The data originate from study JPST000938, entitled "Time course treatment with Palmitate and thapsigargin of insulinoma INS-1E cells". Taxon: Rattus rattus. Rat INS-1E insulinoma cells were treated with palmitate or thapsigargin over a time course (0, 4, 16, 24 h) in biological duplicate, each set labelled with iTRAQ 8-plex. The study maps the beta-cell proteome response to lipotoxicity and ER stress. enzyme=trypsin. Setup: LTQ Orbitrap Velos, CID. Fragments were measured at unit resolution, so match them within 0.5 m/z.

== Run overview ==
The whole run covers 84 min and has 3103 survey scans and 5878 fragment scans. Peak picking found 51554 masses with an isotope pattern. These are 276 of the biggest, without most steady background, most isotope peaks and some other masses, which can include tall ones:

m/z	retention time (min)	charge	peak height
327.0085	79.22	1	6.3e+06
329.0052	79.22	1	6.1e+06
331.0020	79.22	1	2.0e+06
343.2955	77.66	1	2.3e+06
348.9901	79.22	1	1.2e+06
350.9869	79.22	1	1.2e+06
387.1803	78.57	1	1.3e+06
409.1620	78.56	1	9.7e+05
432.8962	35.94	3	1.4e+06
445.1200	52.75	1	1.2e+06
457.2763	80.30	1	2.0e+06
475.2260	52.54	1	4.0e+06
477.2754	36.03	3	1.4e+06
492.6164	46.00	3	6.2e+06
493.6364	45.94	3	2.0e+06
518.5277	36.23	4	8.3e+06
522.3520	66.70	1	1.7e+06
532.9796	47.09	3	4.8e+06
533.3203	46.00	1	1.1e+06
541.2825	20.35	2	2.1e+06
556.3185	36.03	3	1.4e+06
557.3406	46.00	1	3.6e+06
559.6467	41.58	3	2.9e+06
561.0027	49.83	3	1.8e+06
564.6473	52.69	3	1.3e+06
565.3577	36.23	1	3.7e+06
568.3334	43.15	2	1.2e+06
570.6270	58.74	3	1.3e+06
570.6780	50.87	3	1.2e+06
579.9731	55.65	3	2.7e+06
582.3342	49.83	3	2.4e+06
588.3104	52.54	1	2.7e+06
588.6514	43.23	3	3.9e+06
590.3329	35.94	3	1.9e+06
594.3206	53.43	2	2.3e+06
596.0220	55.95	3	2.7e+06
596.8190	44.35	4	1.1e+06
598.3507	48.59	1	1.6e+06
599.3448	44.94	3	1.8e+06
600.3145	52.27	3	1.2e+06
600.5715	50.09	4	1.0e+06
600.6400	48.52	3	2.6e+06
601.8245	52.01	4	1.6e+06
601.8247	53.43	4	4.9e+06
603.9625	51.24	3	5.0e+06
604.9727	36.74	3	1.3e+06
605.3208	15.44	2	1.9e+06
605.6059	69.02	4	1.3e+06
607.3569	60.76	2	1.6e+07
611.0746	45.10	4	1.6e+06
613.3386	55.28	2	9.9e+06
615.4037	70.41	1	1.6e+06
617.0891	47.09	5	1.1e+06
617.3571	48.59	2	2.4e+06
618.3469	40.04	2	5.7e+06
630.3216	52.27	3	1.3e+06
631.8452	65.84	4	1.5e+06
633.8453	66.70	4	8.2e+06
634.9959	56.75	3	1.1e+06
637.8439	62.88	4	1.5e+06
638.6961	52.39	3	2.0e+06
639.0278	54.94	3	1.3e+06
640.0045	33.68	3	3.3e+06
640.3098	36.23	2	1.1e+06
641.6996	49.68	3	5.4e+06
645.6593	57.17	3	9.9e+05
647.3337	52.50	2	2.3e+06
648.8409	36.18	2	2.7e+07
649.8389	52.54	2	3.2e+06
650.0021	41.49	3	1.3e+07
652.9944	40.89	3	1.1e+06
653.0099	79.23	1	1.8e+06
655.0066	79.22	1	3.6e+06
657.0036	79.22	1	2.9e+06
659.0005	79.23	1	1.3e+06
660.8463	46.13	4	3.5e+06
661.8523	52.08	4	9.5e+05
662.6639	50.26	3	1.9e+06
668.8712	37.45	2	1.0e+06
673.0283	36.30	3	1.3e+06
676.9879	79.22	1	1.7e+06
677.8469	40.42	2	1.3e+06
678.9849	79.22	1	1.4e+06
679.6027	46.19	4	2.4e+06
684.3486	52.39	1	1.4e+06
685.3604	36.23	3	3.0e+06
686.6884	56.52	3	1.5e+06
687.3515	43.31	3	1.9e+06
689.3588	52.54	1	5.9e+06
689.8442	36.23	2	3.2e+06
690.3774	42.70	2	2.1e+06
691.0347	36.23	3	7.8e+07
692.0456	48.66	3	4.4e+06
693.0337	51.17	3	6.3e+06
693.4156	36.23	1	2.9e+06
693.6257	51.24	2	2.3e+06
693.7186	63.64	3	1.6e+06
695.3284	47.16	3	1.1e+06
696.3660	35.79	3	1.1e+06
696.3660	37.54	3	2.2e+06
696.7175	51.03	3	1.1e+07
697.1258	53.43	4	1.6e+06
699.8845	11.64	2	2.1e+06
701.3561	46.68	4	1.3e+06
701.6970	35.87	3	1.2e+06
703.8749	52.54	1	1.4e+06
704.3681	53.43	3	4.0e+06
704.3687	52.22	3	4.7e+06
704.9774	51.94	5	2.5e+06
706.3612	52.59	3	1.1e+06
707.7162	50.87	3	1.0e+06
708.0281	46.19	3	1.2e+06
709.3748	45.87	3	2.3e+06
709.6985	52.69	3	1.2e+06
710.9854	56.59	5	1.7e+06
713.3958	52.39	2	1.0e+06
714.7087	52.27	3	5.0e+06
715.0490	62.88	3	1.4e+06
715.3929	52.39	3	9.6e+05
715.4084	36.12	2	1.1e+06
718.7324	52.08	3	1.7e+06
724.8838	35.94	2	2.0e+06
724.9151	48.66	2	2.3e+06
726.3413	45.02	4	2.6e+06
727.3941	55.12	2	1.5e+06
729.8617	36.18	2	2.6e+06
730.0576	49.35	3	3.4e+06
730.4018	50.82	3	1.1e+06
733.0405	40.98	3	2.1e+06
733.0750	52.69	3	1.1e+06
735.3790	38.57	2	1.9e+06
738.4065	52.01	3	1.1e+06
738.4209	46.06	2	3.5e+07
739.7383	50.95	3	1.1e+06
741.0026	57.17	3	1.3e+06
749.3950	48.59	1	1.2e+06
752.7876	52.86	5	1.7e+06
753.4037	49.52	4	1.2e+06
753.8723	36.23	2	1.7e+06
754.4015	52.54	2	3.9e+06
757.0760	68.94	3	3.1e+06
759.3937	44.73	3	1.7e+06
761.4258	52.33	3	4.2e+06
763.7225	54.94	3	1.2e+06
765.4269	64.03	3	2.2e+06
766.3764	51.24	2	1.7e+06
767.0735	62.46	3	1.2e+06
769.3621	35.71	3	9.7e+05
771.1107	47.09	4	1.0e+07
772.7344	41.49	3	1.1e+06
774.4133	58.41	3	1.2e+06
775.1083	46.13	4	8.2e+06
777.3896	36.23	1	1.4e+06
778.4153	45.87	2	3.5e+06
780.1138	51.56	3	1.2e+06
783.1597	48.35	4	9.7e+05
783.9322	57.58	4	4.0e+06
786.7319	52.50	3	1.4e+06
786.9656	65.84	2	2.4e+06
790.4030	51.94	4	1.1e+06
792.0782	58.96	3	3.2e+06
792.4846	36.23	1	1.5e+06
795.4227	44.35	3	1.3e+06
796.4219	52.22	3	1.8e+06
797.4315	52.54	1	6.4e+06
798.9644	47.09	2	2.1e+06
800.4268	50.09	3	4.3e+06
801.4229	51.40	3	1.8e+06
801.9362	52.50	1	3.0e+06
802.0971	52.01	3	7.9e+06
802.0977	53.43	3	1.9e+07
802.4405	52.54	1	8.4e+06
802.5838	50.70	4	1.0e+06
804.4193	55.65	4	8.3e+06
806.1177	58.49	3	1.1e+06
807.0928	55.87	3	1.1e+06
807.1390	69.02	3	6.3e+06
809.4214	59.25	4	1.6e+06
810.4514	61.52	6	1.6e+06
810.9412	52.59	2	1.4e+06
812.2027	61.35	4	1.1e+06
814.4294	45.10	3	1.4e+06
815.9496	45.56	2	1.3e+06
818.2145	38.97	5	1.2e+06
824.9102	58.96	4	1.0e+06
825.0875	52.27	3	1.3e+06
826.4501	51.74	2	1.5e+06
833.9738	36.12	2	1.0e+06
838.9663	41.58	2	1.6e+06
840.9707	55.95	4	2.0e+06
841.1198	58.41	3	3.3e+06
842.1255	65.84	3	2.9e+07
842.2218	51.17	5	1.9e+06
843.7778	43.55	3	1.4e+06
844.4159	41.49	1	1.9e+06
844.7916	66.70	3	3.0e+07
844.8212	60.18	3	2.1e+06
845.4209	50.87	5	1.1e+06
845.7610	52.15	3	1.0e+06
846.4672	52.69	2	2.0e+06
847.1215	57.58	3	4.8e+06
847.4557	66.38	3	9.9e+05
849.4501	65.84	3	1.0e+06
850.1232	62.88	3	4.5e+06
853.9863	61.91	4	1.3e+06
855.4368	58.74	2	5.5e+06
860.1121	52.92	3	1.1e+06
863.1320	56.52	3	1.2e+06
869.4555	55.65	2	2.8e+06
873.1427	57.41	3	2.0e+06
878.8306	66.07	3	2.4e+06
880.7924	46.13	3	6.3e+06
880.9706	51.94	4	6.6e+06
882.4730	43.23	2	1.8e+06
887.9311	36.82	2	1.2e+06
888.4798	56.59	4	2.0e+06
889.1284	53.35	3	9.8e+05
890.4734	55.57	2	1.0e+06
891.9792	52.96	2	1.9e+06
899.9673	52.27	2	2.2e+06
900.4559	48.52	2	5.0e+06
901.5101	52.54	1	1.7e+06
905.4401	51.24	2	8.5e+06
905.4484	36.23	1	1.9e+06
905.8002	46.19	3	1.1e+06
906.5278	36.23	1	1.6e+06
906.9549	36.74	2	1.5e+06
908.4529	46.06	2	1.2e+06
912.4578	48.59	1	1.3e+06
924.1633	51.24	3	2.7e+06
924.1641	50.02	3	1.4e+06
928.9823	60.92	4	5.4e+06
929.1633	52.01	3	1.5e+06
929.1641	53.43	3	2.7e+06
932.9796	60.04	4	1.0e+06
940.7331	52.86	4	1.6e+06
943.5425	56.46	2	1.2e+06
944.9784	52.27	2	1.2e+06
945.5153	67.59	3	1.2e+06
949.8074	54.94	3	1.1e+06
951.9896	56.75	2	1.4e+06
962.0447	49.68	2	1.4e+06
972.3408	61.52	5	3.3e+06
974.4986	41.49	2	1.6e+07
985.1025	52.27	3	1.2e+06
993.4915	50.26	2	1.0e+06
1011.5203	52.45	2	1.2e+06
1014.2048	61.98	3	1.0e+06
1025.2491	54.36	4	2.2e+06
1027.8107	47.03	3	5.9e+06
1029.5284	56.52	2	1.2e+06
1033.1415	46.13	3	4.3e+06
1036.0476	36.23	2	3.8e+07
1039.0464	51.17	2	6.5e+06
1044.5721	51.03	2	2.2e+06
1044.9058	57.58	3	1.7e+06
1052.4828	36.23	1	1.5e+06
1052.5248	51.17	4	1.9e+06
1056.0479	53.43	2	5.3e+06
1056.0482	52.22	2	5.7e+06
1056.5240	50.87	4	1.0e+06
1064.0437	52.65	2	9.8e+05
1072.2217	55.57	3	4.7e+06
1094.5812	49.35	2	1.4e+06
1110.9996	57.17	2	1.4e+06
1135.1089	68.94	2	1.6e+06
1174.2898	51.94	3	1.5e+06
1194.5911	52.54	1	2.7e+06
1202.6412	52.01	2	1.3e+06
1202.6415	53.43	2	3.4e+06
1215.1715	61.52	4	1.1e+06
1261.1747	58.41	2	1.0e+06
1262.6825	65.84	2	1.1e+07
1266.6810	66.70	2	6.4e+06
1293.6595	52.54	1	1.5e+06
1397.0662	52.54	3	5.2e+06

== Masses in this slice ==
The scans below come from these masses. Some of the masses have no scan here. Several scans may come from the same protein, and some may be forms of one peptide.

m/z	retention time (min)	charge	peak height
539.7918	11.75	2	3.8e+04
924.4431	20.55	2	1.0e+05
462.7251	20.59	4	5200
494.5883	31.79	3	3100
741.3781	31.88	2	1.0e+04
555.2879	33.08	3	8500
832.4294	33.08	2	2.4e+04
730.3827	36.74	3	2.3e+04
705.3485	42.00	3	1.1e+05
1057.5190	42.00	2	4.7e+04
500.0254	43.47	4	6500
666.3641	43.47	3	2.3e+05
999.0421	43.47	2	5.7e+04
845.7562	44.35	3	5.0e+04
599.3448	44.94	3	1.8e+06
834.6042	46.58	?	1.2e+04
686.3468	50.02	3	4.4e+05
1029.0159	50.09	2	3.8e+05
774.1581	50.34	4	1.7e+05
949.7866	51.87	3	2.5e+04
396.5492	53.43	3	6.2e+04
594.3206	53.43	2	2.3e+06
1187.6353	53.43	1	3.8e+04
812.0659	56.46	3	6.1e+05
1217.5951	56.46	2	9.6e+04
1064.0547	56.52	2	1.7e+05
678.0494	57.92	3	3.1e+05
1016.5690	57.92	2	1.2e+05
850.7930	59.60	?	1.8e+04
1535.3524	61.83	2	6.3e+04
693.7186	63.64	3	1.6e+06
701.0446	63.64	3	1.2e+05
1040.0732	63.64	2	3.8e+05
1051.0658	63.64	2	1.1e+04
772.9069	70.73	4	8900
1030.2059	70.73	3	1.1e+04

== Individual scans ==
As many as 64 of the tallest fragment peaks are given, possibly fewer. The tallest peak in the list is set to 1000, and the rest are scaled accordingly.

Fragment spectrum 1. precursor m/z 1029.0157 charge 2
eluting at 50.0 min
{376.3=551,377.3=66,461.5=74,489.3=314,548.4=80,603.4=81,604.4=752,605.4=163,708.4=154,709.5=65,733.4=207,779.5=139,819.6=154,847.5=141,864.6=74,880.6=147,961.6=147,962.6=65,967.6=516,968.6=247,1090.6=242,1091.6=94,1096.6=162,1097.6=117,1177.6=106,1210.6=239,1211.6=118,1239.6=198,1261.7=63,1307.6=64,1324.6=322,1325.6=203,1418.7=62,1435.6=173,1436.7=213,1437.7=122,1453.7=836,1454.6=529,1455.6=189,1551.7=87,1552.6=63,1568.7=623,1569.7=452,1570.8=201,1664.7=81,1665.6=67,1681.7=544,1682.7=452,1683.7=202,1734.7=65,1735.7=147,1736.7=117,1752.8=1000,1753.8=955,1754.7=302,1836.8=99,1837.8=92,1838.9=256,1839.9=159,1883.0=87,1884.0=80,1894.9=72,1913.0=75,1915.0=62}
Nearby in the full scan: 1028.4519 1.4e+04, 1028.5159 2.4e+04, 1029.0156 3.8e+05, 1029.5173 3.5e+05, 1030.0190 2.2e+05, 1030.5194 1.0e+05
Annotation:
548.4,y4
708.4,y5
779.5,y6
880.6,y7
967.6,y8
1096.6,y9
1210.6,y10
1324.6,y11
1453.7,y12
1568.7,y13
1681.7,y14
376.3,b1
489.3,b2
604.4,b3
733.4,b4
847.5,b5
961.6,b6
1090.6,b7
1177.6,b8
1883.0,b14
1307.6,y11-NH3
1435.6,y12-H2O
1436.7,y12-NH3
1551.7,y13-NH3
1664.7,y14-NH3
1261.7,b9-NH3
1752.8,b13-NH3
461.5,a2
819.6,a5
377.3,b1 iso1
605.4,b3 iso1
709.5,y5 iso1
962.6,b6 iso1
968.6,y8 iso1
1091.6,b7 iso1
1097.6,y9 iso1
1211.6,y10 iso1
1325.6,y11 iso1
1437.7,y12-NH3 iso1
1454.6,y12 iso1
1552.6,y13-NH3 iso1
1569.7,y13 iso1
1665.6,y14-NH3 iso1
1682.7,y14 iso1
1753.8,b13-NH3 iso1
1884.0,b14 iso1
Best hit: (itraq8)-AIDENNESTAC(cam)FLIR (prob. 99%)
From: Rabankyrin-5 (Ankfy1, D4A1J6, Rattus norvegicus)

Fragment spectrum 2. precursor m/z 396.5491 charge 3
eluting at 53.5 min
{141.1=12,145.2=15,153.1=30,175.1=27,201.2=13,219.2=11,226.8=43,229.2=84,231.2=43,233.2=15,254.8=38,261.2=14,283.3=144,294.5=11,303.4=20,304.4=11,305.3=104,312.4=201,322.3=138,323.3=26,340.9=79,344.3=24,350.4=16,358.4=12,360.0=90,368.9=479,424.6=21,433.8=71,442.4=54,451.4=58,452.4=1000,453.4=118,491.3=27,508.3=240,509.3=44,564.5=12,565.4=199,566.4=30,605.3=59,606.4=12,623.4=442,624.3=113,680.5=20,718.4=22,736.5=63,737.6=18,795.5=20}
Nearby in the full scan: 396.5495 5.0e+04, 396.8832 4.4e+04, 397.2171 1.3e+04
Annotation:
175.1,y1
322.3,y2
508.3,y4
254.8,y4(2+)
623.4,y5
312.4,y5(2+)
736.5,y6
368.9,y6(2+)
452.4,b1
565.4,b2
283.3,b2(2+)
680.5,b3
795.5,b4
433.8,b5(2+)
305.3,y2-NH3
491.3,y4-NH3
605.3,y5-H2O
303.4,y5-H2O(2+)
718.4,y6-H2O
360.0,y6-H2O(2+)
453.4,b1 iso1
509.3,y4 iso1
566.4,b2 iso1
606.4,y5-H2O iso1
624.3,y5 iso1
737.6,y6 iso1
Best hit: (itraq8)-FLDDAFR (prob. 99%)
From: Cytoplasmic dynein 1 heavy chain 1 (Dync1h1, P38650, Rattus norvegicus)

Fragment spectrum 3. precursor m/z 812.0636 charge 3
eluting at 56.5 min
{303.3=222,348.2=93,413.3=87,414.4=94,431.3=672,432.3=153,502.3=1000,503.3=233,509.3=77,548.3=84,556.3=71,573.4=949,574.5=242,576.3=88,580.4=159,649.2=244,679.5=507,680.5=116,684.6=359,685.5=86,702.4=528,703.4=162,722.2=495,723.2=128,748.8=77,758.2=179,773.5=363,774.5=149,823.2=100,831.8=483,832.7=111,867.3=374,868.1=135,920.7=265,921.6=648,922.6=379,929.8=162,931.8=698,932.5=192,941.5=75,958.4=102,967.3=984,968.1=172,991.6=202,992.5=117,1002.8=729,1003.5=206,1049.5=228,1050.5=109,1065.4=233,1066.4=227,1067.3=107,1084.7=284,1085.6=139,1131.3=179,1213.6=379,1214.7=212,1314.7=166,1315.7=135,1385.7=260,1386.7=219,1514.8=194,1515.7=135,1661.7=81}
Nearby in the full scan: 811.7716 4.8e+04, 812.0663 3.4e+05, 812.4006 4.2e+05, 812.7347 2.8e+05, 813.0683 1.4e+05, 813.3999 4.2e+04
Annotation:
303.3,y2
431.3,y3
502.3,y4
573.4,y5
702.4,y6
773.5,y7
1049.5,y9
509.3,b2
580.4,b3
679.5,b4
921.6,b6
1084.7,b7
1213.6,b8
1314.7,b9
1385.7,b10
1514.8,b11
758.2,b11(2+)
831.8,b12(2+)
867.3,b13(2+)
931.8,b14(2+)
967.3,b15(2+)
1002.8,b16(2+)
413.3,y3-H2O
556.3,y5-NH3
649.2,b9-H2O(2+)
684.6,b10-H2O(2+)
432.3,y3 iso1
503.3,y4 iso1
574.5,y5 iso1
680.5,b4 iso1
703.4,y6 iso1
774.5,y7 iso1
922.6,b6 iso1
1050.5,y9 iso1
1085.6,b7 iso1
1214.7,b8 iso1
1315.7,b9 iso1
1386.7,b10 iso1
1515.7,b11 iso1
Best hit: (itraq8)-GFAVLEYETAEM(ox)AEAAQQR (prob. 99%)
From: Ribonucleoprotein PTB-binding 1 (Raver1, Q5XI28, Rattus norvegicus)

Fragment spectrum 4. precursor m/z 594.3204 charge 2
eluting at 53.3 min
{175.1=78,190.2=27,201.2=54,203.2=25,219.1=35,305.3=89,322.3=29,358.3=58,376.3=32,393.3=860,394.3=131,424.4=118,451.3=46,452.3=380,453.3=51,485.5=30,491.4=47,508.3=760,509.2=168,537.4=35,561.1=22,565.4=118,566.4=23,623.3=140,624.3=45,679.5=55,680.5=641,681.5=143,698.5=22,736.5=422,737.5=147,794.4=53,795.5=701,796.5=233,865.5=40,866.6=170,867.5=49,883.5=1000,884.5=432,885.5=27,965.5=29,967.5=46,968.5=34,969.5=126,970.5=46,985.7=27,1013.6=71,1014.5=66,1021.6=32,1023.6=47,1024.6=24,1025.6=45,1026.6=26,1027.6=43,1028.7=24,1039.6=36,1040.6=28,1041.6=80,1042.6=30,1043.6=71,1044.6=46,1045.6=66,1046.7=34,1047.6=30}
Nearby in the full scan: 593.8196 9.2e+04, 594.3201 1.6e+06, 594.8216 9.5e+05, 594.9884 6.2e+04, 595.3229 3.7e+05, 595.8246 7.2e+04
The same neutral mass as scan 2, at another charge and at about the same time. Recurring here: that scan's b2, b3, b4, y1, y2, y4, y5 and y6.
Annotation:
175.1,y1
322.3,y2
393.3,y3
508.3,y4
623.3,y5
736.5,y6
452.3,b1
565.4,b2
680.5,b3
795.5,b4
866.6,b5
1013.6,b6
305.3,y2-NH3
376.3,y3-NH3
491.4,y4-NH3
424.4,a1
537.4,a2
394.3,y3 iso1
453.3,b1 iso1
509.2,y4 iso1
566.4,b2 iso1
624.3,y5 iso1
681.5,b3 iso1
737.5,y6 iso1
796.5,b4 iso1
867.5,b5 iso1
Best hit: (itraq8)-FLDDAFR (prob. 99%)
From: Cytoplasmic dynein 1 heavy chain 1 (Dync1h1, P38650, Rattus norvegicus)

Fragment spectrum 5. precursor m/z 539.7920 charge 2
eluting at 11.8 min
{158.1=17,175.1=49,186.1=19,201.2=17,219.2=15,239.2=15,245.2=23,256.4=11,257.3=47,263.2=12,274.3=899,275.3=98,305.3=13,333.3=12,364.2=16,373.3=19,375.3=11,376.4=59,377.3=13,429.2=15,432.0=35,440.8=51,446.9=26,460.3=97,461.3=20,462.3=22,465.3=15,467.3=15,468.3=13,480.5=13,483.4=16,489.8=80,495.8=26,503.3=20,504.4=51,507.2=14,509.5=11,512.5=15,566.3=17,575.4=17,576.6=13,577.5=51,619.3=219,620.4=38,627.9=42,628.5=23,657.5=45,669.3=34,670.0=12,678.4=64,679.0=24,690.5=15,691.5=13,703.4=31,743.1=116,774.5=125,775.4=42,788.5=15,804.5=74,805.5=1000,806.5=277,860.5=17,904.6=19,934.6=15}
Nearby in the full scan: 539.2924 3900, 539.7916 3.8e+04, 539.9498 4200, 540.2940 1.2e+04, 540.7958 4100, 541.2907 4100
Annotation:
175.1,y1
274.3,y2
460.3,y4
703.4,y6
376.4,b1
504.4,b2
619.3,b3
805.5,b5
257.3,y2-NH3
377.3,b1 iso1
461.3,y4 iso1
620.4,b3 iso1
806.5,b5 iso1
Best hit: (itraq8)-AQDADVR (prob. 85%)
From: Sodium- and chloride-dependent creatine transporter 1 (Slc6a8, P28570, Rattus norvegicus)

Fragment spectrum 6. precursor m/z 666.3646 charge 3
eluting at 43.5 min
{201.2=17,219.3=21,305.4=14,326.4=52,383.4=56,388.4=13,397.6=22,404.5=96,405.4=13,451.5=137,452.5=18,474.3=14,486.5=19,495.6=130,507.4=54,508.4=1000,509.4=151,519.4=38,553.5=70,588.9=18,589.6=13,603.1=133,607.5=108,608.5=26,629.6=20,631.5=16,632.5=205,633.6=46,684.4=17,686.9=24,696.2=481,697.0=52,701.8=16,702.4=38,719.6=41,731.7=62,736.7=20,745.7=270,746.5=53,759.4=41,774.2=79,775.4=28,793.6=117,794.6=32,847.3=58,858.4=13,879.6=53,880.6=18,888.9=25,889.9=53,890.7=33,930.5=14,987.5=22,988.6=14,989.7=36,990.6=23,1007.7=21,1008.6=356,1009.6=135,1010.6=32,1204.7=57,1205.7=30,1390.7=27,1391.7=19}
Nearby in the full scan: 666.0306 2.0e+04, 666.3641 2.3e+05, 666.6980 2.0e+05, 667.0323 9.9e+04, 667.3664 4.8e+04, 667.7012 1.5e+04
Annotation:
451.5,y1
508.4,y2
607.5,y3
793.6,y5
397.6,y5(2+)
989.7,y7
495.6,y7(2+)
404.5,b1
519.4,b2
632.5,b3
719.6,b4
879.6,b5
1008.6,b6
553.5,b7(2+)
1204.7,b8
603.1,b8(2+)
1390.7,b10
696.2,b10(2+)
745.7,b11(2+)
774.2,b12(2+)
405.4,b1 iso1
452.5,y1 iso1
509.4,y2 iso1
608.5,y3 iso1
633.6,b3 iso1
794.6,y5 iso1
880.6,b5 iso1
1009.6,b6 iso1
1205.7,b8 iso1
1391.7,b10 iso1
Best hit: (itraq8)-VDISC(cam)EPVEGVGK(itraq8) (prob. 98%)
From: TP53-binding protein 1 (Tp53bp1, F1M842, Rattus norvegicus)

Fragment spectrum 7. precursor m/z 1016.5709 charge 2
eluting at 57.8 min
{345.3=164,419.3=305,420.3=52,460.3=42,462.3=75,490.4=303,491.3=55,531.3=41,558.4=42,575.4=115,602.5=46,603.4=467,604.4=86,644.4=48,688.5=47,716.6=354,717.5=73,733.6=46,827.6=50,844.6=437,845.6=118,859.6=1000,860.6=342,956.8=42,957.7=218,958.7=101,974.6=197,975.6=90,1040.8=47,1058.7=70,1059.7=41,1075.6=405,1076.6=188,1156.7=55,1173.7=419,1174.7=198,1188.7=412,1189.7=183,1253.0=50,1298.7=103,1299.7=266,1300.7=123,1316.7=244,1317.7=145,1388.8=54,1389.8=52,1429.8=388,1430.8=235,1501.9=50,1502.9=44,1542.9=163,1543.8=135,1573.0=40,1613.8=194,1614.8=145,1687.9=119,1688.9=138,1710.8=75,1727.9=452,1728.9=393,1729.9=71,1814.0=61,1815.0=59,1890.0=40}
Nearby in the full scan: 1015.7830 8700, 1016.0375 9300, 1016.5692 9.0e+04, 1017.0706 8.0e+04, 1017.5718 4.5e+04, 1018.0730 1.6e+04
Annotation:
345.3,y3
460.3,y4
531.3,y5
644.4,y6
859.6,y8
974.6,y9
1075.6,y10
1188.7,y11
1316.7,y12
1429.8,y13
1542.9,y14
1613.8,y15
419.3,b1
490.4,b2
603.4,b3
716.6,b4
844.6,b5
957.7,b6
1058.7,b7
1173.7,b8
1388.8,b10
1501.9,b11
1573.0,b12
1687.9,b13
1298.7,y12-H2O
1299.7,y12-NH3
827.6,b5-NH3
1040.8,b7-H2O
1156.7,b8-NH3
462.3,a2
575.4,a3
688.5,a4
420.3,b1 iso1
491.3,b2 iso1
604.4,b3 iso1
717.5,b4 iso1
845.6,b5 iso1
860.6,y8 iso1
958.7,b6 iso1
975.6,y9 iso1
1059.7,b7 iso1
1076.6,y10 iso1
1174.7,b8 iso1
1189.7,y11 iso1
1300.7,y12-NH3 iso1
1317.7,y12 iso1
1389.8,b10 iso1
1430.8,y13 iso1
1502.9,b11 iso1
1543.8,y14 iso1
1614.8,y15 iso1
1688.9,b13 iso1
Best hit: (itraq8)-NALLQLTDSQIADVAR (prob. 99%)
From: U5 small nuclear ribonucleoprotein 200 kDa helicase (Snrnp200, F1LNJ2, Rattus norvegicus)

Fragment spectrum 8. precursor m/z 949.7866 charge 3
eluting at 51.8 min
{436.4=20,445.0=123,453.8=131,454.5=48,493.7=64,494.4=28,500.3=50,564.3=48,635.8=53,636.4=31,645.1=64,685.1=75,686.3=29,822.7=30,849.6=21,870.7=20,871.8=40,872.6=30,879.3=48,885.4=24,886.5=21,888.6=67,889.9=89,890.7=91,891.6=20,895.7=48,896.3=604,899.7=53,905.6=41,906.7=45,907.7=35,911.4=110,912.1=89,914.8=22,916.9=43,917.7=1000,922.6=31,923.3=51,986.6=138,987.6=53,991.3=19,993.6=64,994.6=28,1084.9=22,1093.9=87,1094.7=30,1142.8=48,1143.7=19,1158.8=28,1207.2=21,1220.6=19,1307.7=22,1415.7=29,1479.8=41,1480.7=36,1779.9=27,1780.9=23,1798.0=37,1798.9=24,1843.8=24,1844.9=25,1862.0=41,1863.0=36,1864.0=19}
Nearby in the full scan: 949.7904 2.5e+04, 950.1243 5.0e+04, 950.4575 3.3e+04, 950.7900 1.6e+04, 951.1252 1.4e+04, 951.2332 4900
Annotation:
564.3,y4
849.6,y7
993.6,y9
1220.6,y11
1307.7,y12
1479.8,y14
1862.0,y18
436.4,b4(2+)
1142.8,b19(2+)
1207.2,b20(2+)
888.6,b5-H3PO4
445.0,b5-H3PO4(2+)
635.8,b9-H3PO4(2+)
822.7,b13-H3PO4(2+)
879.3,b14-H3PO4(2+)
1093.9,b19-H3PO4(2+)
986.6,b5 or b17-H3PO4(2+)
994.6,y9 iso1
1480.7,y14 iso1
1863.0,y18 iso1
Best hit: (itraq8)-RRSS(ph)DPLGDTASNLGSAVDELM(ox)R (prob. 70%) or (itraq8)-RRS(ph)SDPLGDTASNLGSAVDELM(ox)R (prob. 25%)
Positional isomers that this scan does not fully resolve.
From: E3 ubiquitin-protein ligase HUWE1 (Huwe1, P51593, Rattus norvegicus)

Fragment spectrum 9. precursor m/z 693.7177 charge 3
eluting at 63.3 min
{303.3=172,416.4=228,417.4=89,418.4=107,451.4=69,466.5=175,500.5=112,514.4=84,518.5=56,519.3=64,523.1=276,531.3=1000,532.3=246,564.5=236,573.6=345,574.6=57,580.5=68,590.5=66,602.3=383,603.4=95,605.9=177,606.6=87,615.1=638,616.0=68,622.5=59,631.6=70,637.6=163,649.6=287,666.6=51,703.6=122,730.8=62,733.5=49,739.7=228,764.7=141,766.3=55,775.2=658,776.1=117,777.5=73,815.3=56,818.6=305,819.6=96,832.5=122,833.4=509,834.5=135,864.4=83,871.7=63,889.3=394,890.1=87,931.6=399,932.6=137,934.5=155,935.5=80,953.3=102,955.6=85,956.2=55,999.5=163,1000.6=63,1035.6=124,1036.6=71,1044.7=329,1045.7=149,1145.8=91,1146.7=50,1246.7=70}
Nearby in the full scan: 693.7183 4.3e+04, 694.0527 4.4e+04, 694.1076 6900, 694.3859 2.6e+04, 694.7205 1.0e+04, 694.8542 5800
Annotation:
303.3,y2
416.4,y3
531.3,y4
602.3,y5
833.4,y7
934.5,y8
1035.6,y9
518.5,y9(2+)
631.6,y11(2+)
418.4,b1
519.3,b2
590.5,b3
818.6,b5
931.6,b6
466.5,b6(2+)
1044.7,b7
523.1,b7(2+)
1145.8,b8
573.6,b8(2+)
1246.7,b9
739.7,b11(2+)
775.2,b12(2+)
832.5,b13(2+)
889.3,b14(2+)
953.3,b15(2+)
622.5,y11-H2O(2+)
564.5,b8-H2O(2+)
615.1,b9-H2O(2+)
417.4,y3 iso1
532.3,y4 iso1
603.4,y5 iso1
819.6,b5 iso1
834.5,y7 iso1
932.6,b6 iso1
935.5,y8 iso1
1036.6,y9 iso1
1045.7,b7 iso1
1146.7,b8 iso1
Best hit: (itraq8)-LTAIDILTTC(cam)AADIQR (prob. 99%)
From: U5 small nuclear ribonucleoprotein 200 kDa helicase (Snrnp200, F1LNJ2, Rattus norvegicus)

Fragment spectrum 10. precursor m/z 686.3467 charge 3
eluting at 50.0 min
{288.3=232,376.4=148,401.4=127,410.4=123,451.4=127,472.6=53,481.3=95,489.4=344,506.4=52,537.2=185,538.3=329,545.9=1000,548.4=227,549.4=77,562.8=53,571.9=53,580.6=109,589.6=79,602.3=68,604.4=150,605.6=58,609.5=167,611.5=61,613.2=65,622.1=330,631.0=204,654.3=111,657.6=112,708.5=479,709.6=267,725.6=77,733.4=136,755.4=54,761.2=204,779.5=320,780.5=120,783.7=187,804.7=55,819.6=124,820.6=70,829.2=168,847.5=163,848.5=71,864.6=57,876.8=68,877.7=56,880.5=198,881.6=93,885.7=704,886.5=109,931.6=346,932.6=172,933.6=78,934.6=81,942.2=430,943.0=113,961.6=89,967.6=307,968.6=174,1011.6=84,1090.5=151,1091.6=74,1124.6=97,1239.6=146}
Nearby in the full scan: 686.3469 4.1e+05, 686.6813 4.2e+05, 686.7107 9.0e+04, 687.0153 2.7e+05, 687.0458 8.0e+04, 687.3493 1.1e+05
The same neutral mass as scan 1, at another charge and at about the same time. The peaks in common include scan 1's b5, b6, b7, y4, y5, y6, y7 and y8.
Annotation:
288.3,y2
401.4,y3
548.4,y4
708.5,y5
779.5,y6
880.5,y7
967.6,y8
376.4,b1
489.4,b2
604.4,b3
733.4,b4
847.5,b5
961.6,b6
481.3,b6(2+)
1090.5,b7
545.9,b7(2+)
589.6,b8(2+)
755.4,b11(2+)
829.2,b12(2+)
885.7,b13(2+)
942.2,b14(2+)
631.0,b9-H2O(2+)
549.4,y4 iso1
709.6,y5 iso1
780.5,y6 iso1
848.5,b5 iso1
881.6,y7 iso1
968.6,y8 iso1
1091.6,b7 iso1
Best hit: (itraq8)-AIDENNESTAC(cam)FLIR (prob. 99%)
From: Rabankyrin-5 (Ankfy1, D4A1J6, Rattus norvegicus)

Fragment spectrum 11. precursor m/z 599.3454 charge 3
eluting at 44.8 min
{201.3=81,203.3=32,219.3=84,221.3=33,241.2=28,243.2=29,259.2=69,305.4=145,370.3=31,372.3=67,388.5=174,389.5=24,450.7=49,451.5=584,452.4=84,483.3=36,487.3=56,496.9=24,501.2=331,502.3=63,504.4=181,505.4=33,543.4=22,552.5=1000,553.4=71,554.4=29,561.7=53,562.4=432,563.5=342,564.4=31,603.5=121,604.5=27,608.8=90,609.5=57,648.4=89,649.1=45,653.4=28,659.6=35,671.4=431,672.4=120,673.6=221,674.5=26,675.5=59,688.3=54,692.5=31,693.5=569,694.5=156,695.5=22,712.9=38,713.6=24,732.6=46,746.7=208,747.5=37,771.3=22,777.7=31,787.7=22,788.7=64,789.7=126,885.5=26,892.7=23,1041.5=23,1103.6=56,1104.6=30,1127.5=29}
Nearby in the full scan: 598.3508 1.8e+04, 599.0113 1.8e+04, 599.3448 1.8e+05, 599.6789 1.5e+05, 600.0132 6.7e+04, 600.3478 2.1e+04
Annotation:
451.5,y1
693.5,y3
648.4,y6(2+)
712.9,y7(2+)
777.7,y8(2+)
243.2,b2
372.3,b3
501.2,b4
671.4,b6
1103.6,b7
552.5,b7(2+)
608.8,b8(2+)
673.6,b9(2+)
675.5,y3-H2O
483.3,b4-H2O
653.4,b6-H2O
452.4,y1 iso1
502.3,b4 iso1
672.4,b6 iso1
694.5,y3 iso1
1104.6,b7 iso1
Best hit: (ac)-AEEEVAK(itraq8)LEK(itraq8) (prob. 99%)
From: Rabankyrin-5 (Ankfy1, D4A1J6, Rattus norvegicus)

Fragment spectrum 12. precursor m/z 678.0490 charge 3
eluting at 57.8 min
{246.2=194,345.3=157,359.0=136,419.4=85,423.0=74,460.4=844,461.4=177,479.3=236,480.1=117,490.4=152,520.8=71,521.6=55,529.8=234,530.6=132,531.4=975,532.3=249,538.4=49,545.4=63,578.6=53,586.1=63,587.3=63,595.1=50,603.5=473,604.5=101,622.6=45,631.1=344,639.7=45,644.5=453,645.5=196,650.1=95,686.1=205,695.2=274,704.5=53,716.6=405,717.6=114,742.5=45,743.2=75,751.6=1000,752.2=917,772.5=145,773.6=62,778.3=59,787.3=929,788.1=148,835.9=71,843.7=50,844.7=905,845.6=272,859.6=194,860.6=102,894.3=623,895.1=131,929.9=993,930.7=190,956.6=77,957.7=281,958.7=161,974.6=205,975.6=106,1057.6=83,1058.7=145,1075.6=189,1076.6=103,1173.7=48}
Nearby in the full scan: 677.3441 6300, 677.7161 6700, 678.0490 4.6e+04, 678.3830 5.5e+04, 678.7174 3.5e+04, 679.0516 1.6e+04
Same neutral mass as scan 7, at another charge and at about the same time. The peaks in common include that scan's b8, y3, y4, y5, y6, y8, y9 and y10.
Annotation:
246.2,y2
345.3,y3
460.4,y4
531.4,y5
644.5,y6
772.5,y7
859.6,y8
974.6,y9
1075.6,y10
538.4,y10(2+)
595.1,y11(2+)
419.4,b1
490.4,b2
603.5,b3
716.6,b4
359.0,b4(2+)
957.7,b6
1058.7,b7
1173.7,b8
587.3,b8(2+)
631.1,b9(2+)
695.2,b10(2+)
751.6,b11(2+)
787.3,b12(2+)
894.3,b14(2+)
929.9,b15(2+)
956.6,y9-H2O
1057.6,y10-H2O
650.1,y12-H2O(2+)
578.6,b8-H2O(2+)
686.1,b10-H2O(2+)
742.5,b11-H2O(2+)
778.3,b12-H2O(2+)
844.7,b13(2+) or b5
461.4,y4 iso1
532.3,y5 iso1
604.5,b3 iso1
645.5,y6 iso1
717.6,b4 iso1
773.6,y7 iso1
860.6,y8 iso1
958.7,b6 iso1
975.6,y9 iso1
1076.6,y10 iso1
Best hit: (itraq8)-NALLQLTDSQIADVAR (prob. 99%)
From: U5 small nuclear ribonucleoprotein 200 kDa helicase (Snrnp200, F1LNJ2, Rattus norvegicus)

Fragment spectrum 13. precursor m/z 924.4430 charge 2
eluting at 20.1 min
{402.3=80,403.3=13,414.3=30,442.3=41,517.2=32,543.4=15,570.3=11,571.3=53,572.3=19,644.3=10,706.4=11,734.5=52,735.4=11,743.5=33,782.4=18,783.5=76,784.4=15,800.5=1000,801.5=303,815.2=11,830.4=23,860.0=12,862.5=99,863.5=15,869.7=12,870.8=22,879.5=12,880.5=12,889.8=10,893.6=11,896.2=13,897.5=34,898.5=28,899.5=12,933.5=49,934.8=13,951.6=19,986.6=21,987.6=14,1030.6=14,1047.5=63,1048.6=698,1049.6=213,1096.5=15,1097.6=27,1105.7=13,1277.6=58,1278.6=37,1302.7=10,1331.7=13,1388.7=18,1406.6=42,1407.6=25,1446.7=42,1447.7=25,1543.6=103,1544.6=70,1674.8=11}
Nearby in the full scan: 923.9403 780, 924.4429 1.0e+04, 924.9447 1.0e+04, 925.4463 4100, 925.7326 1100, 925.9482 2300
Annotation:
402.3,y3
517.2,y4
743.5,y6
800.5,y7
986.6,y9
1277.6,y11
1406.6,y12
442.3,b1
571.3,b2
734.5,b3
862.5,b4
933.5,b5
1048.6,b6
1331.7,b9
1446.7,b10
783.5,y7-NH3
897.5,y8-H2O
1097.6,y10-NH3
1030.6,b6-H2O
414.3,a1
403.3,y3 iso1
572.3,b2 iso1
735.4,b3 iso1
784.4,y7-NH3 iso1
801.5,y7 iso1
863.5,b4 iso1
987.6,y9 iso1
1049.6,b6 iso1
1278.6,y11 iso1
1407.6,y12 iso1
1447.7,b10 iso1
Best hit: (itraq8)-HEYQAN(deam)GPEDLNR (prob. 99%)
From: Destrin (Dstn, Q7M0E3, Rattus norvegicus)

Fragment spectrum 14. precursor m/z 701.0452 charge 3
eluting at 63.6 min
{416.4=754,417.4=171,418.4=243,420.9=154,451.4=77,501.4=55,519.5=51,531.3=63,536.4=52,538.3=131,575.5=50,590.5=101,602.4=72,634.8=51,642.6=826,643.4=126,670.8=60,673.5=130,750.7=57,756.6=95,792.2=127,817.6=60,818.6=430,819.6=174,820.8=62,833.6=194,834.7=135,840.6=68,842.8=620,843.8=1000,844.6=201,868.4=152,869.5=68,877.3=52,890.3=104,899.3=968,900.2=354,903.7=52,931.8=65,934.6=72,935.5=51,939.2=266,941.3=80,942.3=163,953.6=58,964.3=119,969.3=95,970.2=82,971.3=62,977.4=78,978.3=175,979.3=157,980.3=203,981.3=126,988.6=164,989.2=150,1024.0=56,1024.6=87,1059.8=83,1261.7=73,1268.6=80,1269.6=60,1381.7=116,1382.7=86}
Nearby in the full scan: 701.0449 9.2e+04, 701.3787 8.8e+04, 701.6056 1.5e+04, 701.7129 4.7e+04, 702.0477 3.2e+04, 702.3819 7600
Compared with scan 9, the neutral mass is about 21.98 Da heavier. The peaks in common include that scan's b1, b2, b3, y3, y4, y5, y7 and y8. Shifted by that mass, divided by the ion's charge: that scan's b5 to 840.6, b6 to 953.6, b11(2+) to 750.7, b13(2+) to 843.8, b15(2+) to 964.3.
Annotation:
416.4,y3
531.3,y4
602.4,y5
673.5,y6
833.6,y7
934.6,y8
1261.7,y11
756.6,y13(2+)
792.2,y14(2+)
842.8,y15(2+)
418.4,b1
519.5,b2
590.5,b3
840.6,b5
953.6,b6
750.7,b11(2+)
843.8,b13(2+)
964.3,b15(2+)
501.4,b2-H2O
417.4,y3 iso1
834.7,y7 iso1
935.5,y8 iso1
Best hit: (itraq8)-LTAIDILTTC(cam)AADIQR with a sodium ion in place of a proton (+21.982 Da); the site is not settled (prob. 90%)
From: U5 small nuclear ribonucleoprotein 200 kDa helicase (Snrnp200, F1LNJ2, Rattus norvegicus)

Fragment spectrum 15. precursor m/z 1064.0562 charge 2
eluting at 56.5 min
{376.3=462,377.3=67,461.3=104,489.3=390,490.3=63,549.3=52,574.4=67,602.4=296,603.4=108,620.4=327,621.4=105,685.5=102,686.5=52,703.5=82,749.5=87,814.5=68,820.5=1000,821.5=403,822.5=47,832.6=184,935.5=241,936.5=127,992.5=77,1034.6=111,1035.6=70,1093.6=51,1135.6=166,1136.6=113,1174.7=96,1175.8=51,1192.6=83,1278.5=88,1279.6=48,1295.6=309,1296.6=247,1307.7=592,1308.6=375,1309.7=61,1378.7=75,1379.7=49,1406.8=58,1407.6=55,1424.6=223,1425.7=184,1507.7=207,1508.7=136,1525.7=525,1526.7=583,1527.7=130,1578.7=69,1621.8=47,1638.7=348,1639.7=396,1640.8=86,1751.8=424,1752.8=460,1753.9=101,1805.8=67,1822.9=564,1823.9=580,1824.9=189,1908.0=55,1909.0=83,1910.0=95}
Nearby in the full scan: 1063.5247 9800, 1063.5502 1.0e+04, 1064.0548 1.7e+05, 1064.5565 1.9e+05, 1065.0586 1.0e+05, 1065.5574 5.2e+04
Annotation:
549.3,y4
620.4,y5
749.5,y6
820.5,y7
935.5,y8
1034.6,y9
1135.6,y10
1295.6,y11
1424.6,y12
1525.7,y13
1638.7,y14
1751.8,y15
376.3,b1
489.3,b2
602.4,b3
703.5,b4
832.6,b5
992.5,b6
1093.6,b7
1192.6,b8
1307.7,b9
1378.7,b10
1507.7,b11
1578.7,b12
1278.5,y11-NH3
1406.8,y12-H2O
1621.8,y14-NH3
685.5,b4-H2O
814.5,b5-H2O
1174.7,b8-H2O
1822.9,b14-NH3
461.3,a2
574.4,a3
377.3,b1 iso1
490.3,b2 iso1
603.4,b3 iso1
621.4,y5 iso1
686.5,b4-H2O iso1
821.5,y7 iso1
936.5,y8 iso1
1035.6,y9 iso1
1136.6,y10 iso1
1175.8,b8-H2O iso1
1279.6,y11-NH3 iso1
1296.6,y11 iso1
1308.6,b9 iso1
1379.7,b10 iso1
1425.7,y12 iso1
1526.7,y13 iso1
1639.7,y14 iso1
1752.8,y15 iso1
1823.9,b14-NH3 iso1
Best hit: (itraq8)-ALLTEC(cam)TVDAEAFNLR (prob. 99%)
From: Rabankyrin-5 (Ankfy1, D4A1J6, Rattus norvegicus)

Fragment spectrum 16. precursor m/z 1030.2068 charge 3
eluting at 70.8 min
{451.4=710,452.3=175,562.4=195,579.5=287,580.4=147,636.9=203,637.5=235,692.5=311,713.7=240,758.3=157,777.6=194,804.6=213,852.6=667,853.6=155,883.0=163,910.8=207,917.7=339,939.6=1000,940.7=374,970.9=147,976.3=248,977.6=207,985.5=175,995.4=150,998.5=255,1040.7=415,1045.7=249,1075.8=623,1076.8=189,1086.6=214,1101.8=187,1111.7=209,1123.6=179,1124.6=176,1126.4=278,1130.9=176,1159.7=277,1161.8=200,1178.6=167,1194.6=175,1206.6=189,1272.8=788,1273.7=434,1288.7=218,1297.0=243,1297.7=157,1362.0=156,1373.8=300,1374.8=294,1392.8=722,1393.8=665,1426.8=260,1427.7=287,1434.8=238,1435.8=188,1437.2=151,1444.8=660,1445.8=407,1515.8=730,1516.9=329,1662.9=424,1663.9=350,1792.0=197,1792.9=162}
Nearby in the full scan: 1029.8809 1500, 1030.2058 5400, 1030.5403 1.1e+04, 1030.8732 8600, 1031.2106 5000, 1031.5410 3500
Annotation:
451.4,y1
579.5,y2
692.5,y3
852.6,y4
939.6,y5
1040.7,y6
1297.7,y8
1426.8,y9
1086.6,y16(2+)
804.6,b4
917.7,b5
1045.7,b6
1159.7,b7
1272.8,b8
1373.8,b9
1444.8,b10
1515.8,b11
1662.9,b12
1792.0,b13
1075.8,b16(2+)
562.4,y2-NH3
452.3,y1 iso1
580.4,y2 iso1
853.6,y4 iso1
940.7,y5 iso1
1273.7,b8 iso1
1374.8,b9 iso1
1427.7,y9 iso1
1445.8,b10 iso1
1516.9,b11 iso1
1663.9,b12 iso1
1792.9,b13 iso1
Best hit: (itraq8)-LQEEIQNITAAFEEQTSC(cam)LQK(itraq8) (prob. 99%)
From: GRIP and coiled-coil domain-containing protein 2 (Gcc2, D3ZZL9, Rattus norvegicus)

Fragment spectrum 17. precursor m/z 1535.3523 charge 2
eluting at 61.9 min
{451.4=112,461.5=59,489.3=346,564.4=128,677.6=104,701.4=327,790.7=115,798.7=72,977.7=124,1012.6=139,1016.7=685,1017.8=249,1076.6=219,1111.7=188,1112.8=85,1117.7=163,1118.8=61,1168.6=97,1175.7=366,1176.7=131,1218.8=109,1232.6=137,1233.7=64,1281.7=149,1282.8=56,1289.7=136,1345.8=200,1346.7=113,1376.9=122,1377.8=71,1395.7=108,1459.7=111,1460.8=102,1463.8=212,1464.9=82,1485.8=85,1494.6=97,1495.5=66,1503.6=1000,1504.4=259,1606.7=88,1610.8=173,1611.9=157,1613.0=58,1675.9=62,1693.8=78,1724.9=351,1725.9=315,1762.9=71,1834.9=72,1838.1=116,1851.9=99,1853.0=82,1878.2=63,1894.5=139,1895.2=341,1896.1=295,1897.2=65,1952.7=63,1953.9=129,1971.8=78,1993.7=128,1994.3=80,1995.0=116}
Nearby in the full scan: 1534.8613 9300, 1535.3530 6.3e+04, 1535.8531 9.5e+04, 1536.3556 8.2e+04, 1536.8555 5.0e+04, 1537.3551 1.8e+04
Annotation:
451.4,y1
564.4,y2
677.6,y3
790.7,y4
1016.7,y6
1117.7,y7
1218.8,y8
1289.7,y9
1376.9,y10
1463.8,y11
1610.8,y12
1724.9,y13
1838.1,y14
1895.2,y15
1994.3,y16
1111.7,y18(2+)
489.3,b2
701.4,b4
977.7,b6
1076.6,b7
1175.7,b8
1232.6,b9
1345.8,b10
1459.7,b11
1606.7,b12
1693.8,b13
1851.9,b15
1878.2,y15-NH3
1675.9,b13-H2O
1762.9,b14-H2O
1834.9,b15-NH3
461.5,a2
1017.8,y6 iso1
1118.8,y7 iso1
1176.7,b8 iso1
1233.7,b9 iso1
1346.7,b10 iso1
1377.8,y10 iso1
1460.8,b11 iso1
1464.9,y11 iso1
1611.9,y12 iso1
1725.9,y13 iso1
1853.0,b15 iso1
1896.1,y15 iso1
Best hit: (itraq8)-ALPDM(ox)EVVGLNFSSATTPELLLK(itraq8) (prob. 99%)
From: Cytoplasmic dynein 1 heavy chain 1 (Dync1h1, P38650, Rattus norvegicus)

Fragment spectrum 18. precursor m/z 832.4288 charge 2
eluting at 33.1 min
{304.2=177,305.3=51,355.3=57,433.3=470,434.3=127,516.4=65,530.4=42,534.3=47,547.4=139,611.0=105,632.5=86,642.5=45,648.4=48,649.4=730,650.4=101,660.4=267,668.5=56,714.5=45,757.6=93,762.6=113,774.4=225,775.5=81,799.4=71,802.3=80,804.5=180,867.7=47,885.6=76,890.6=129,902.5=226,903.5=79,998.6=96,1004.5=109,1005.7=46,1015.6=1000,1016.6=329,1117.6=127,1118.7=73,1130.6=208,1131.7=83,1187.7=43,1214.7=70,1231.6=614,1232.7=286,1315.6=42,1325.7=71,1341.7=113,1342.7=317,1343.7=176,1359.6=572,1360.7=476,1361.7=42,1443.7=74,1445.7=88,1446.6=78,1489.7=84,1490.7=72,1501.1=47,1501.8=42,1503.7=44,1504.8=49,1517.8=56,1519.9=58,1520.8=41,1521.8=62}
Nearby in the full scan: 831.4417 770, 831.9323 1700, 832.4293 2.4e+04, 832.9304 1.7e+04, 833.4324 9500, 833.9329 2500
Annotation:
304.2,y2
547.4,y4
660.4,y5
774.4,y6
902.5,y7
1015.6,y8
1130.6,y9
1231.6,y10
534.3,b2
649.4,b3
762.6,b4
890.6,b5
1004.5,b6
1117.6,b7
1489.7,b10
530.4,y4-NH3
885.6,y7-NH3
998.6,y8-NH3
516.4,b2-H2O
632.5,b3-NH3
1214.7,b8-NH3
1342.7,b9-H2O
433.3,y3 or b1
650.4,b3 iso1
775.5,y6 iso1
903.5,y7 iso1
1016.6,y8 iso1
1118.7,b7 iso1
1131.7,y9 iso1
1232.7,y10 iso1
1490.7,b10 iso1
Best hit: (itraq8)-QTDIQNLNEER (prob. 99%)
From: Meiosis regulator for oocyte development (Mios, D3Z9C0, Rattus norvegicus)

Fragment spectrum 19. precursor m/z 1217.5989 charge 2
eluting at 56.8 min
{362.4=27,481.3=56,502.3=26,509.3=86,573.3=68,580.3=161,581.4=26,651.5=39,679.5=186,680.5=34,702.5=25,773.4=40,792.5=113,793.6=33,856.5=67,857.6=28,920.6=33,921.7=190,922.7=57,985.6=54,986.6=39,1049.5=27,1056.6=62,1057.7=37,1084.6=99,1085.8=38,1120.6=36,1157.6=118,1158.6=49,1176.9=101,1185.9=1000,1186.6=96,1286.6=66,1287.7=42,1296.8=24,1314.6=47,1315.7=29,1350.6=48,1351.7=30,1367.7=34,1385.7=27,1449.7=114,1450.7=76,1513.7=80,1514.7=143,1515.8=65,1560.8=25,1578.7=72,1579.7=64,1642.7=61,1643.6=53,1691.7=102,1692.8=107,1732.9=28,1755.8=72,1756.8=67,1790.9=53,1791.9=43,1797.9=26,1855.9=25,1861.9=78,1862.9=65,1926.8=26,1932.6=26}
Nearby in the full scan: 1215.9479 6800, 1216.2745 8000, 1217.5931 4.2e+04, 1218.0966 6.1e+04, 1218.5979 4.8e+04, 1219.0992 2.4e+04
Same neutral mass as scan 3, at another charge and at about the same time. The peaks in common include scan 3's b9, b10, b11, y4, y5, y6, y7 and y9.
Annotation:
502.3,y4
573.3,y5
702.5,y6
773.4,y7
920.6,y8
1049.5,y9
1120.6,y10
1350.6,y12
1513.7,y13
1642.7,y14
1755.8,y15
362.4,b1
509.3,b2
580.3,b3
679.5,b4
792.5,b5
921.7,b6
1084.6,b7
1314.6,b9
1385.7,b10
1514.7,b11
1732.9,b13
1861.9,b14
1296.8,b9-H2O
1367.7,b10-H2O
481.3,a2
651.5,a4
1056.6,a7
581.4,b3 iso1
680.5,b4 iso1
793.6,b5 iso1
922.7,b6 iso1
1085.8,b7 iso1
1315.7,b9 iso1
1351.7,y12 iso1
1515.8,b11 iso1
1643.6,y14 iso1
1756.8,y15 iso1
1862.9,b14 iso1
Best hit: (itraq8)-GFAVLEYETAEM(ox)AEAAQQR (prob. 99%)
From: Ribonucleoprotein PTB-binding 1 (Raver1, Q5XI28, Rattus norvegicus)

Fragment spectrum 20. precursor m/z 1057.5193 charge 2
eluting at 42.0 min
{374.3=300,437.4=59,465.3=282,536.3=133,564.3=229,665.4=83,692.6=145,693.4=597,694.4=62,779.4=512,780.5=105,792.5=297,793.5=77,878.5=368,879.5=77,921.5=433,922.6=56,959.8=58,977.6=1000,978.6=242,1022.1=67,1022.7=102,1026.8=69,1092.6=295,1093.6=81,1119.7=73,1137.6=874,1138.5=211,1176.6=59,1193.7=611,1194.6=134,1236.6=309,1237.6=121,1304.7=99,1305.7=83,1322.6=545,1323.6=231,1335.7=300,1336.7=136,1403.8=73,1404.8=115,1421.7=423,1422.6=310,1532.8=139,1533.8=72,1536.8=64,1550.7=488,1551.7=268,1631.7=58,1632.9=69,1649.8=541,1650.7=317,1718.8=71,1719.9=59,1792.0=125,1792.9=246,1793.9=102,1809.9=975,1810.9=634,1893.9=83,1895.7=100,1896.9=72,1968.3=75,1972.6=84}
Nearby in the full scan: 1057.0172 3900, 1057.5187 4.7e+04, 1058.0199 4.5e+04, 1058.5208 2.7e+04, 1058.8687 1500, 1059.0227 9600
Annotation:
779.4,y8
878.5,y9
977.6,y10
1092.6,y11
1193.7,y12
1322.6,y13
1421.7,y14
1550.7,y15
1649.8,y16
465.3,b1
564.3,b2
693.4,b3
792.5,b4
921.5,b5
1022.7,b6
1137.6,b7
1236.6,b8
1335.7,b9
1536.8,b11
1176.6,y12-NH3
1403.8,y14-H2O
1532.8,y15-H2O
1631.7,y16-H2O
1632.9,y16-NH3
1119.7,b7-H2O
1404.8,b10-H2O
437.4,a1
536.3,a2
665.4,a3
694.4,b3 iso1
780.5,y8 iso1
793.5,b4 iso1
879.5,y9 iso1
922.6,b5 iso1
978.6,y10 iso1
1093.6,y11 iso1
1138.5,b7 iso1
1194.6,y12 iso1
1237.6,b8 iso1
1323.6,y13 iso1
1336.7,b9 iso1
1422.6,y14 iso1
1533.8,y15-H2O iso1
1551.7,y15 iso1
1650.7,y16 iso1
Best hit: (itraq8)-C(cam)VEVETDVVSNTSGSAR (prob. 99%)
From: Ribosomal RNA-processing protein 42 (Exosc7, A0ABK0M8G9, Rattus norvegicus)

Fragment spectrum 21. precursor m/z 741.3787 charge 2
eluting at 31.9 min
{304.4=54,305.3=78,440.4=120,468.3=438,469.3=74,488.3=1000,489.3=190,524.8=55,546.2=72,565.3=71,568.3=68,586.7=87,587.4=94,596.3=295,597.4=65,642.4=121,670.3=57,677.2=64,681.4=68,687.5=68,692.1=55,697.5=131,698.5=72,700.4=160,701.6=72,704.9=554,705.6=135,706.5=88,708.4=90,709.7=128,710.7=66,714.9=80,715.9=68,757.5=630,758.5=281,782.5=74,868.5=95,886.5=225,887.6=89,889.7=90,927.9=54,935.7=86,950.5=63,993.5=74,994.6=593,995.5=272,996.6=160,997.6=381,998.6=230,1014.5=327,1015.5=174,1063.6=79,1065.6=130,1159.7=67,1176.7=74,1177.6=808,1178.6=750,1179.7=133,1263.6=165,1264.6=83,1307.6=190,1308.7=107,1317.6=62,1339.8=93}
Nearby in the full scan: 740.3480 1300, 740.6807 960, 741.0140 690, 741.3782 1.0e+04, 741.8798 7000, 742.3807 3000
Annotation:
304.4,y2
488.3,y4
700.4,y6
757.5,y7
886.5,y8
1014.5,y9
468.3,b1
596.3,b2
782.5,b4
994.6,b6
1065.6,b7
1307.6,b9
868.5,y8-H2O
708.4,b3-NH3
440.4,a1
568.3,a2
697.5,a3
469.3,b1 iso1
489.3,y4 iso1
597.4,b2 iso1
701.6,y6 iso1
758.5,y7 iso1
887.6,y8 iso1
995.5,b6 iso1
1015.5,y9 iso1
1308.7,b9 iso1
Best hit: (itraq8)-YQEGPDAIER (prob. 99%)
From: G-protein-signaling modulator 1 (Gpsm1, Q9R080, Rattus norvegicus)

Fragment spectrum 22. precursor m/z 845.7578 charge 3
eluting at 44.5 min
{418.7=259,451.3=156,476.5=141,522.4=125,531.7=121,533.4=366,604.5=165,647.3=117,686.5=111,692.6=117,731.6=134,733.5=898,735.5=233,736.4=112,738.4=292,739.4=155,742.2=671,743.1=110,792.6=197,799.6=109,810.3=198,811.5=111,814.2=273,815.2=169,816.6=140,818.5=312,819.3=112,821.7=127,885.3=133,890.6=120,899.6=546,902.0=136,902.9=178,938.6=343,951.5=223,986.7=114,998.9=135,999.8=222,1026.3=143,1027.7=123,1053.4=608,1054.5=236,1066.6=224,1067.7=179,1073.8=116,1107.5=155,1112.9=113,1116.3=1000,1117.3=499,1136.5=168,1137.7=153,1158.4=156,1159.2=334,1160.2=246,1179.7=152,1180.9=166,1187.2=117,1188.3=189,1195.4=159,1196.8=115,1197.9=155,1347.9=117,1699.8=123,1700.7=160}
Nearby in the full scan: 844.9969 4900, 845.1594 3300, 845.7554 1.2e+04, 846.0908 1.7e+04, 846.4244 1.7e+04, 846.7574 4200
Annotation:
735.5,y4
951.5,y6
476.5,y6(2+)
1066.6,y7
1179.7,y8
742.2,y10(2+)
799.6,y11(2+)
533.4,y11(3+)
899.6,y13(2+)
738.4,b4
938.6,b6
1053.4,b7
1699.8,b12
818.5,y5-H2O
890.6,y13-H2O(2+)
1136.5,b8-H2O
736.4,y4 iso1
739.4,b4 iso1
1054.5,b7 iso1
1067.7,y7 iso1
1137.7,b8-H2O iso1
1700.7,b12 iso1
Best hit: (itraq8)-SAC(cam)DTVDTW(ox)LDDTAK(itraq8)GR (prob. 75%)
From: Cytoplasmic dynein 1 heavy chain 1 (Dync1h1, P38650, Rattus norvegicus), if the peptide is right

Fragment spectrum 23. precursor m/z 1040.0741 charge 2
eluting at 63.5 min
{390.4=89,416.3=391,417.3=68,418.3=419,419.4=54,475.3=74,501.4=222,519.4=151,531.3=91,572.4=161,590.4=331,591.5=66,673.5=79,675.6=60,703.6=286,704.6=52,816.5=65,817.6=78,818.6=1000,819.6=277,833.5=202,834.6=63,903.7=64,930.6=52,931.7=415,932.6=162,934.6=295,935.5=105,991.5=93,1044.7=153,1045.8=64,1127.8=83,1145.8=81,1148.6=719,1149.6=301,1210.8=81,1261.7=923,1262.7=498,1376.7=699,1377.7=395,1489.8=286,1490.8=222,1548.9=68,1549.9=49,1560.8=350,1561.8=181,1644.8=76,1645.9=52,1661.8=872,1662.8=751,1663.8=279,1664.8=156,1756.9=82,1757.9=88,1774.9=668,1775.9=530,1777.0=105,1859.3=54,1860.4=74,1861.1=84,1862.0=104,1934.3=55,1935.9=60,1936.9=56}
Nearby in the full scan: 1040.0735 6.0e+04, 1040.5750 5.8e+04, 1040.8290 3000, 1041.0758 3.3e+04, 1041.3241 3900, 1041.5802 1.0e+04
Same neutral mass as scan 9, in a different charge state and at about the same time. The peaks in common include scan 9's b5, b6, b7, b8, y3, y4, y7 and y8.
Annotation:
416.3,y3
531.3,y4
673.5,y6
833.5,y7
934.6,y8
1148.6,y10
1261.7,y11
1376.7,y12
1489.8,y13
1560.8,y14
1661.8,y15
418.3,b1
519.4,b2
590.4,b3
703.6,b4
818.6,b5
931.7,b6
1044.7,b7
1145.8,b8
1548.9,b12
816.5,y7-NH3
1644.8,y15-NH3
501.4,b2-H2O
572.4,b3-H2O
1127.8,b8-H2O
390.4,a1
675.6,a4
903.7,a6
417.3,y3 iso1
419.4,b1 iso1
591.5,b3 iso1
704.6,b4 iso1
819.6,b5 iso1
834.6,y7 iso1
932.6,b6 iso1
935.5,y8 iso1
1045.8,b7 iso1
1149.6,y10 iso1
1262.7,y11 iso1
1377.7,y12 iso1
1490.8,y13 iso1
1549.9,b12 iso1
1561.8,y14 iso1
1662.8,y15 iso1
Best hit: (itraq8)-LTAIDILTTC(cam)AADIQR (prob. 99%)
From: U5 small nuclear ribonucleoprotein 200 kDa helicase (Snrnp200, F1LNJ2, Rattus norvegicus)

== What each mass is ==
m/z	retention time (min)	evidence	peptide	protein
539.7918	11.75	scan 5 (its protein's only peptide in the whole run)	(itraq8)-AQDADVR	Slc6a8 (rests on one peptide)
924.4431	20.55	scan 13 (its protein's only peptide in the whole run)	(itraq8)-HEYQAN(deam)GPEDLNR	Dstn (rests on one peptide)
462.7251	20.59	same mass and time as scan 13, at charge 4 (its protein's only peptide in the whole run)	(itraq8)-HEYQAN(deam)GPEDLNR	Dstn (rests on one peptide)
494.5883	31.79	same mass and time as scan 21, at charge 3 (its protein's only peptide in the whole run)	(itraq8)-YQEGPDAIER	Gpsm1 (rests on one peptide)
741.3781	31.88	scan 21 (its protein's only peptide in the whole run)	(itraq8)-YQEGPDAIER	Gpsm1 (rests on one peptide)
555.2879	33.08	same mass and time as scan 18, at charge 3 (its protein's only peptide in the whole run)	(itraq8)-QTDIQNLNEER	Mios (rests on one peptide)
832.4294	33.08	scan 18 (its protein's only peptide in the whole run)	(itraq8)-QTDIQNLNEER	Mios (rests on one peptide)
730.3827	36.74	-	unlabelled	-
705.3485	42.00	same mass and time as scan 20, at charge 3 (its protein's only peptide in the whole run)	(itraq8)-C(cam)VEVETDVVSNTSGSAR	Exosc7 (rests on one peptide)
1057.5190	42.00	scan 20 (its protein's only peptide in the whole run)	(itraq8)-C(cam)VEVETDVVSNTSGSAR	Exosc7 (rests on one peptide)
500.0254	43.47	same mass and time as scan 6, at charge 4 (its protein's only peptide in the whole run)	(itraq8)-VDISC(cam)EPVEGVGK(itraq8)	Tp53bp1 (rests on one peptide)
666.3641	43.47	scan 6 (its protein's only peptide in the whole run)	(itraq8)-VDISC(cam)EPVEGVGK(itraq8)	Tp53bp1 (rests on one peptide)
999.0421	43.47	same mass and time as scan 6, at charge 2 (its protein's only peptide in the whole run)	(itraq8)-VDISC(cam)EPVEGVGK(itraq8)	Tp53bp1 (rests on one peptide)
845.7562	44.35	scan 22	(itraq8)-SAC(cam)DTVDTW(ox)LDDTAK(itraq8)GR (uncertain)	Dync1h1, if the peptide is right
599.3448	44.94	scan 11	(ac)-AEEEVAK(itraq8)LEK(itraq8)	Ankfy1
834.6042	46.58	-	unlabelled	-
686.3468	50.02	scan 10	(itraq8)-AIDENNESTAC(cam)FLIR	Ankfy1
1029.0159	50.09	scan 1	(itraq8)-AIDENNESTAC(cam)FLIR	Ankfy1
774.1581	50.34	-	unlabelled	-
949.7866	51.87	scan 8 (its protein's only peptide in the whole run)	(itraq8)-RRSS(ph)DPLGDTASNLGSAVDELM(ox)R (site uncertain)	Huwe1 (rests on one peptide)
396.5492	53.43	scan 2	(itraq8)-FLDDAFR	Dync1h1
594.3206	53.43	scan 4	(itraq8)-FLDDAFR	Dync1h1
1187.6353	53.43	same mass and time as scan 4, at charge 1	(itraq8)-FLDDAFR	Dync1h1
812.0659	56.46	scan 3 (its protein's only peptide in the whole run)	(itraq8)-GFAVLEYETAEM(ox)AEAAQQR	Raver1 (rests on one peptide)
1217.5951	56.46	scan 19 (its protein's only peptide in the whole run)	(itraq8)-GFAVLEYETAEM(ox)AEAAQQR	Raver1 (rests on one peptide)
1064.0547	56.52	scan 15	(itraq8)-ALLTEC(cam)TVDAEAFNLR	Ankfy1
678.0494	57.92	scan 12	(itraq8)-NALLQLTDSQIADVAR	Snrnp200
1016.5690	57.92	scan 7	(itraq8)-NALLQLTDSQIADVAR	Snrnp200
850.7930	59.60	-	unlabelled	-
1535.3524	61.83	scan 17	(itraq8)-ALPDM(ox)EVVGLNFSSATTPELLLK(itraq8)	Dync1h1
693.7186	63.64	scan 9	(itraq8)-LTAIDILTTC(cam)AADIQR	Snrnp200
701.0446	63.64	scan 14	(itraq8)-LTAIDILTTC(cam)AADIQR with a sodium ion in place of a proton (+21.982 Da); the site is not settled	Snrnp200
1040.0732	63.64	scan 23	(itraq8)-LTAIDILTTC(cam)AADIQR	Snrnp200
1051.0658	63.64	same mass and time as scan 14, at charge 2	(itraq8)-LTAIDILTTC(cam)AADIQR + a sodium ion in place of a proton (+21.982 Da) (site open)	Snrnp200
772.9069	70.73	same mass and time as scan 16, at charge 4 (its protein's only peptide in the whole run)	(itraq8)-LQEEIQNITAAFEEQTSC(cam)LQK(itraq8)	Gcc2 (rests on one peptide)
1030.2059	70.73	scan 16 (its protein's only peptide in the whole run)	(itraq8)-LQEEIQNITAAFEEQTSC(cam)LQK(itraq8)	Gcc2 (rests on one peptide)

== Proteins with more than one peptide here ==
- Scans 1, 10, 11 and 15: 3 peptides of Rabankyrin-5 (Ankfy1, D4A1J6, Rattus norvegicus). These scans cover residues 2-11, 732-746 and 990-1005 of its 1169 residues.
- Scans 2, 4 and 17: 2 peptides of Cytoplasmic dynein 1 heavy chain 1 (Dync1h1, P38650, Rattus norvegicus). These scans cover residues 2609-2631 and 3612-3618 of its 4644 residues. Scan 22 may belong here too.
- Scans 7, 9, 12, 14 and 23: 2 peptides of U5 small nuclear ribonucleoprotein 200 kDa helicase (Snrnp200, F1LNJ2, Rattus norvegicus). These scans cover residues 1574-1589 and 1997-2012 of its 2139 residues.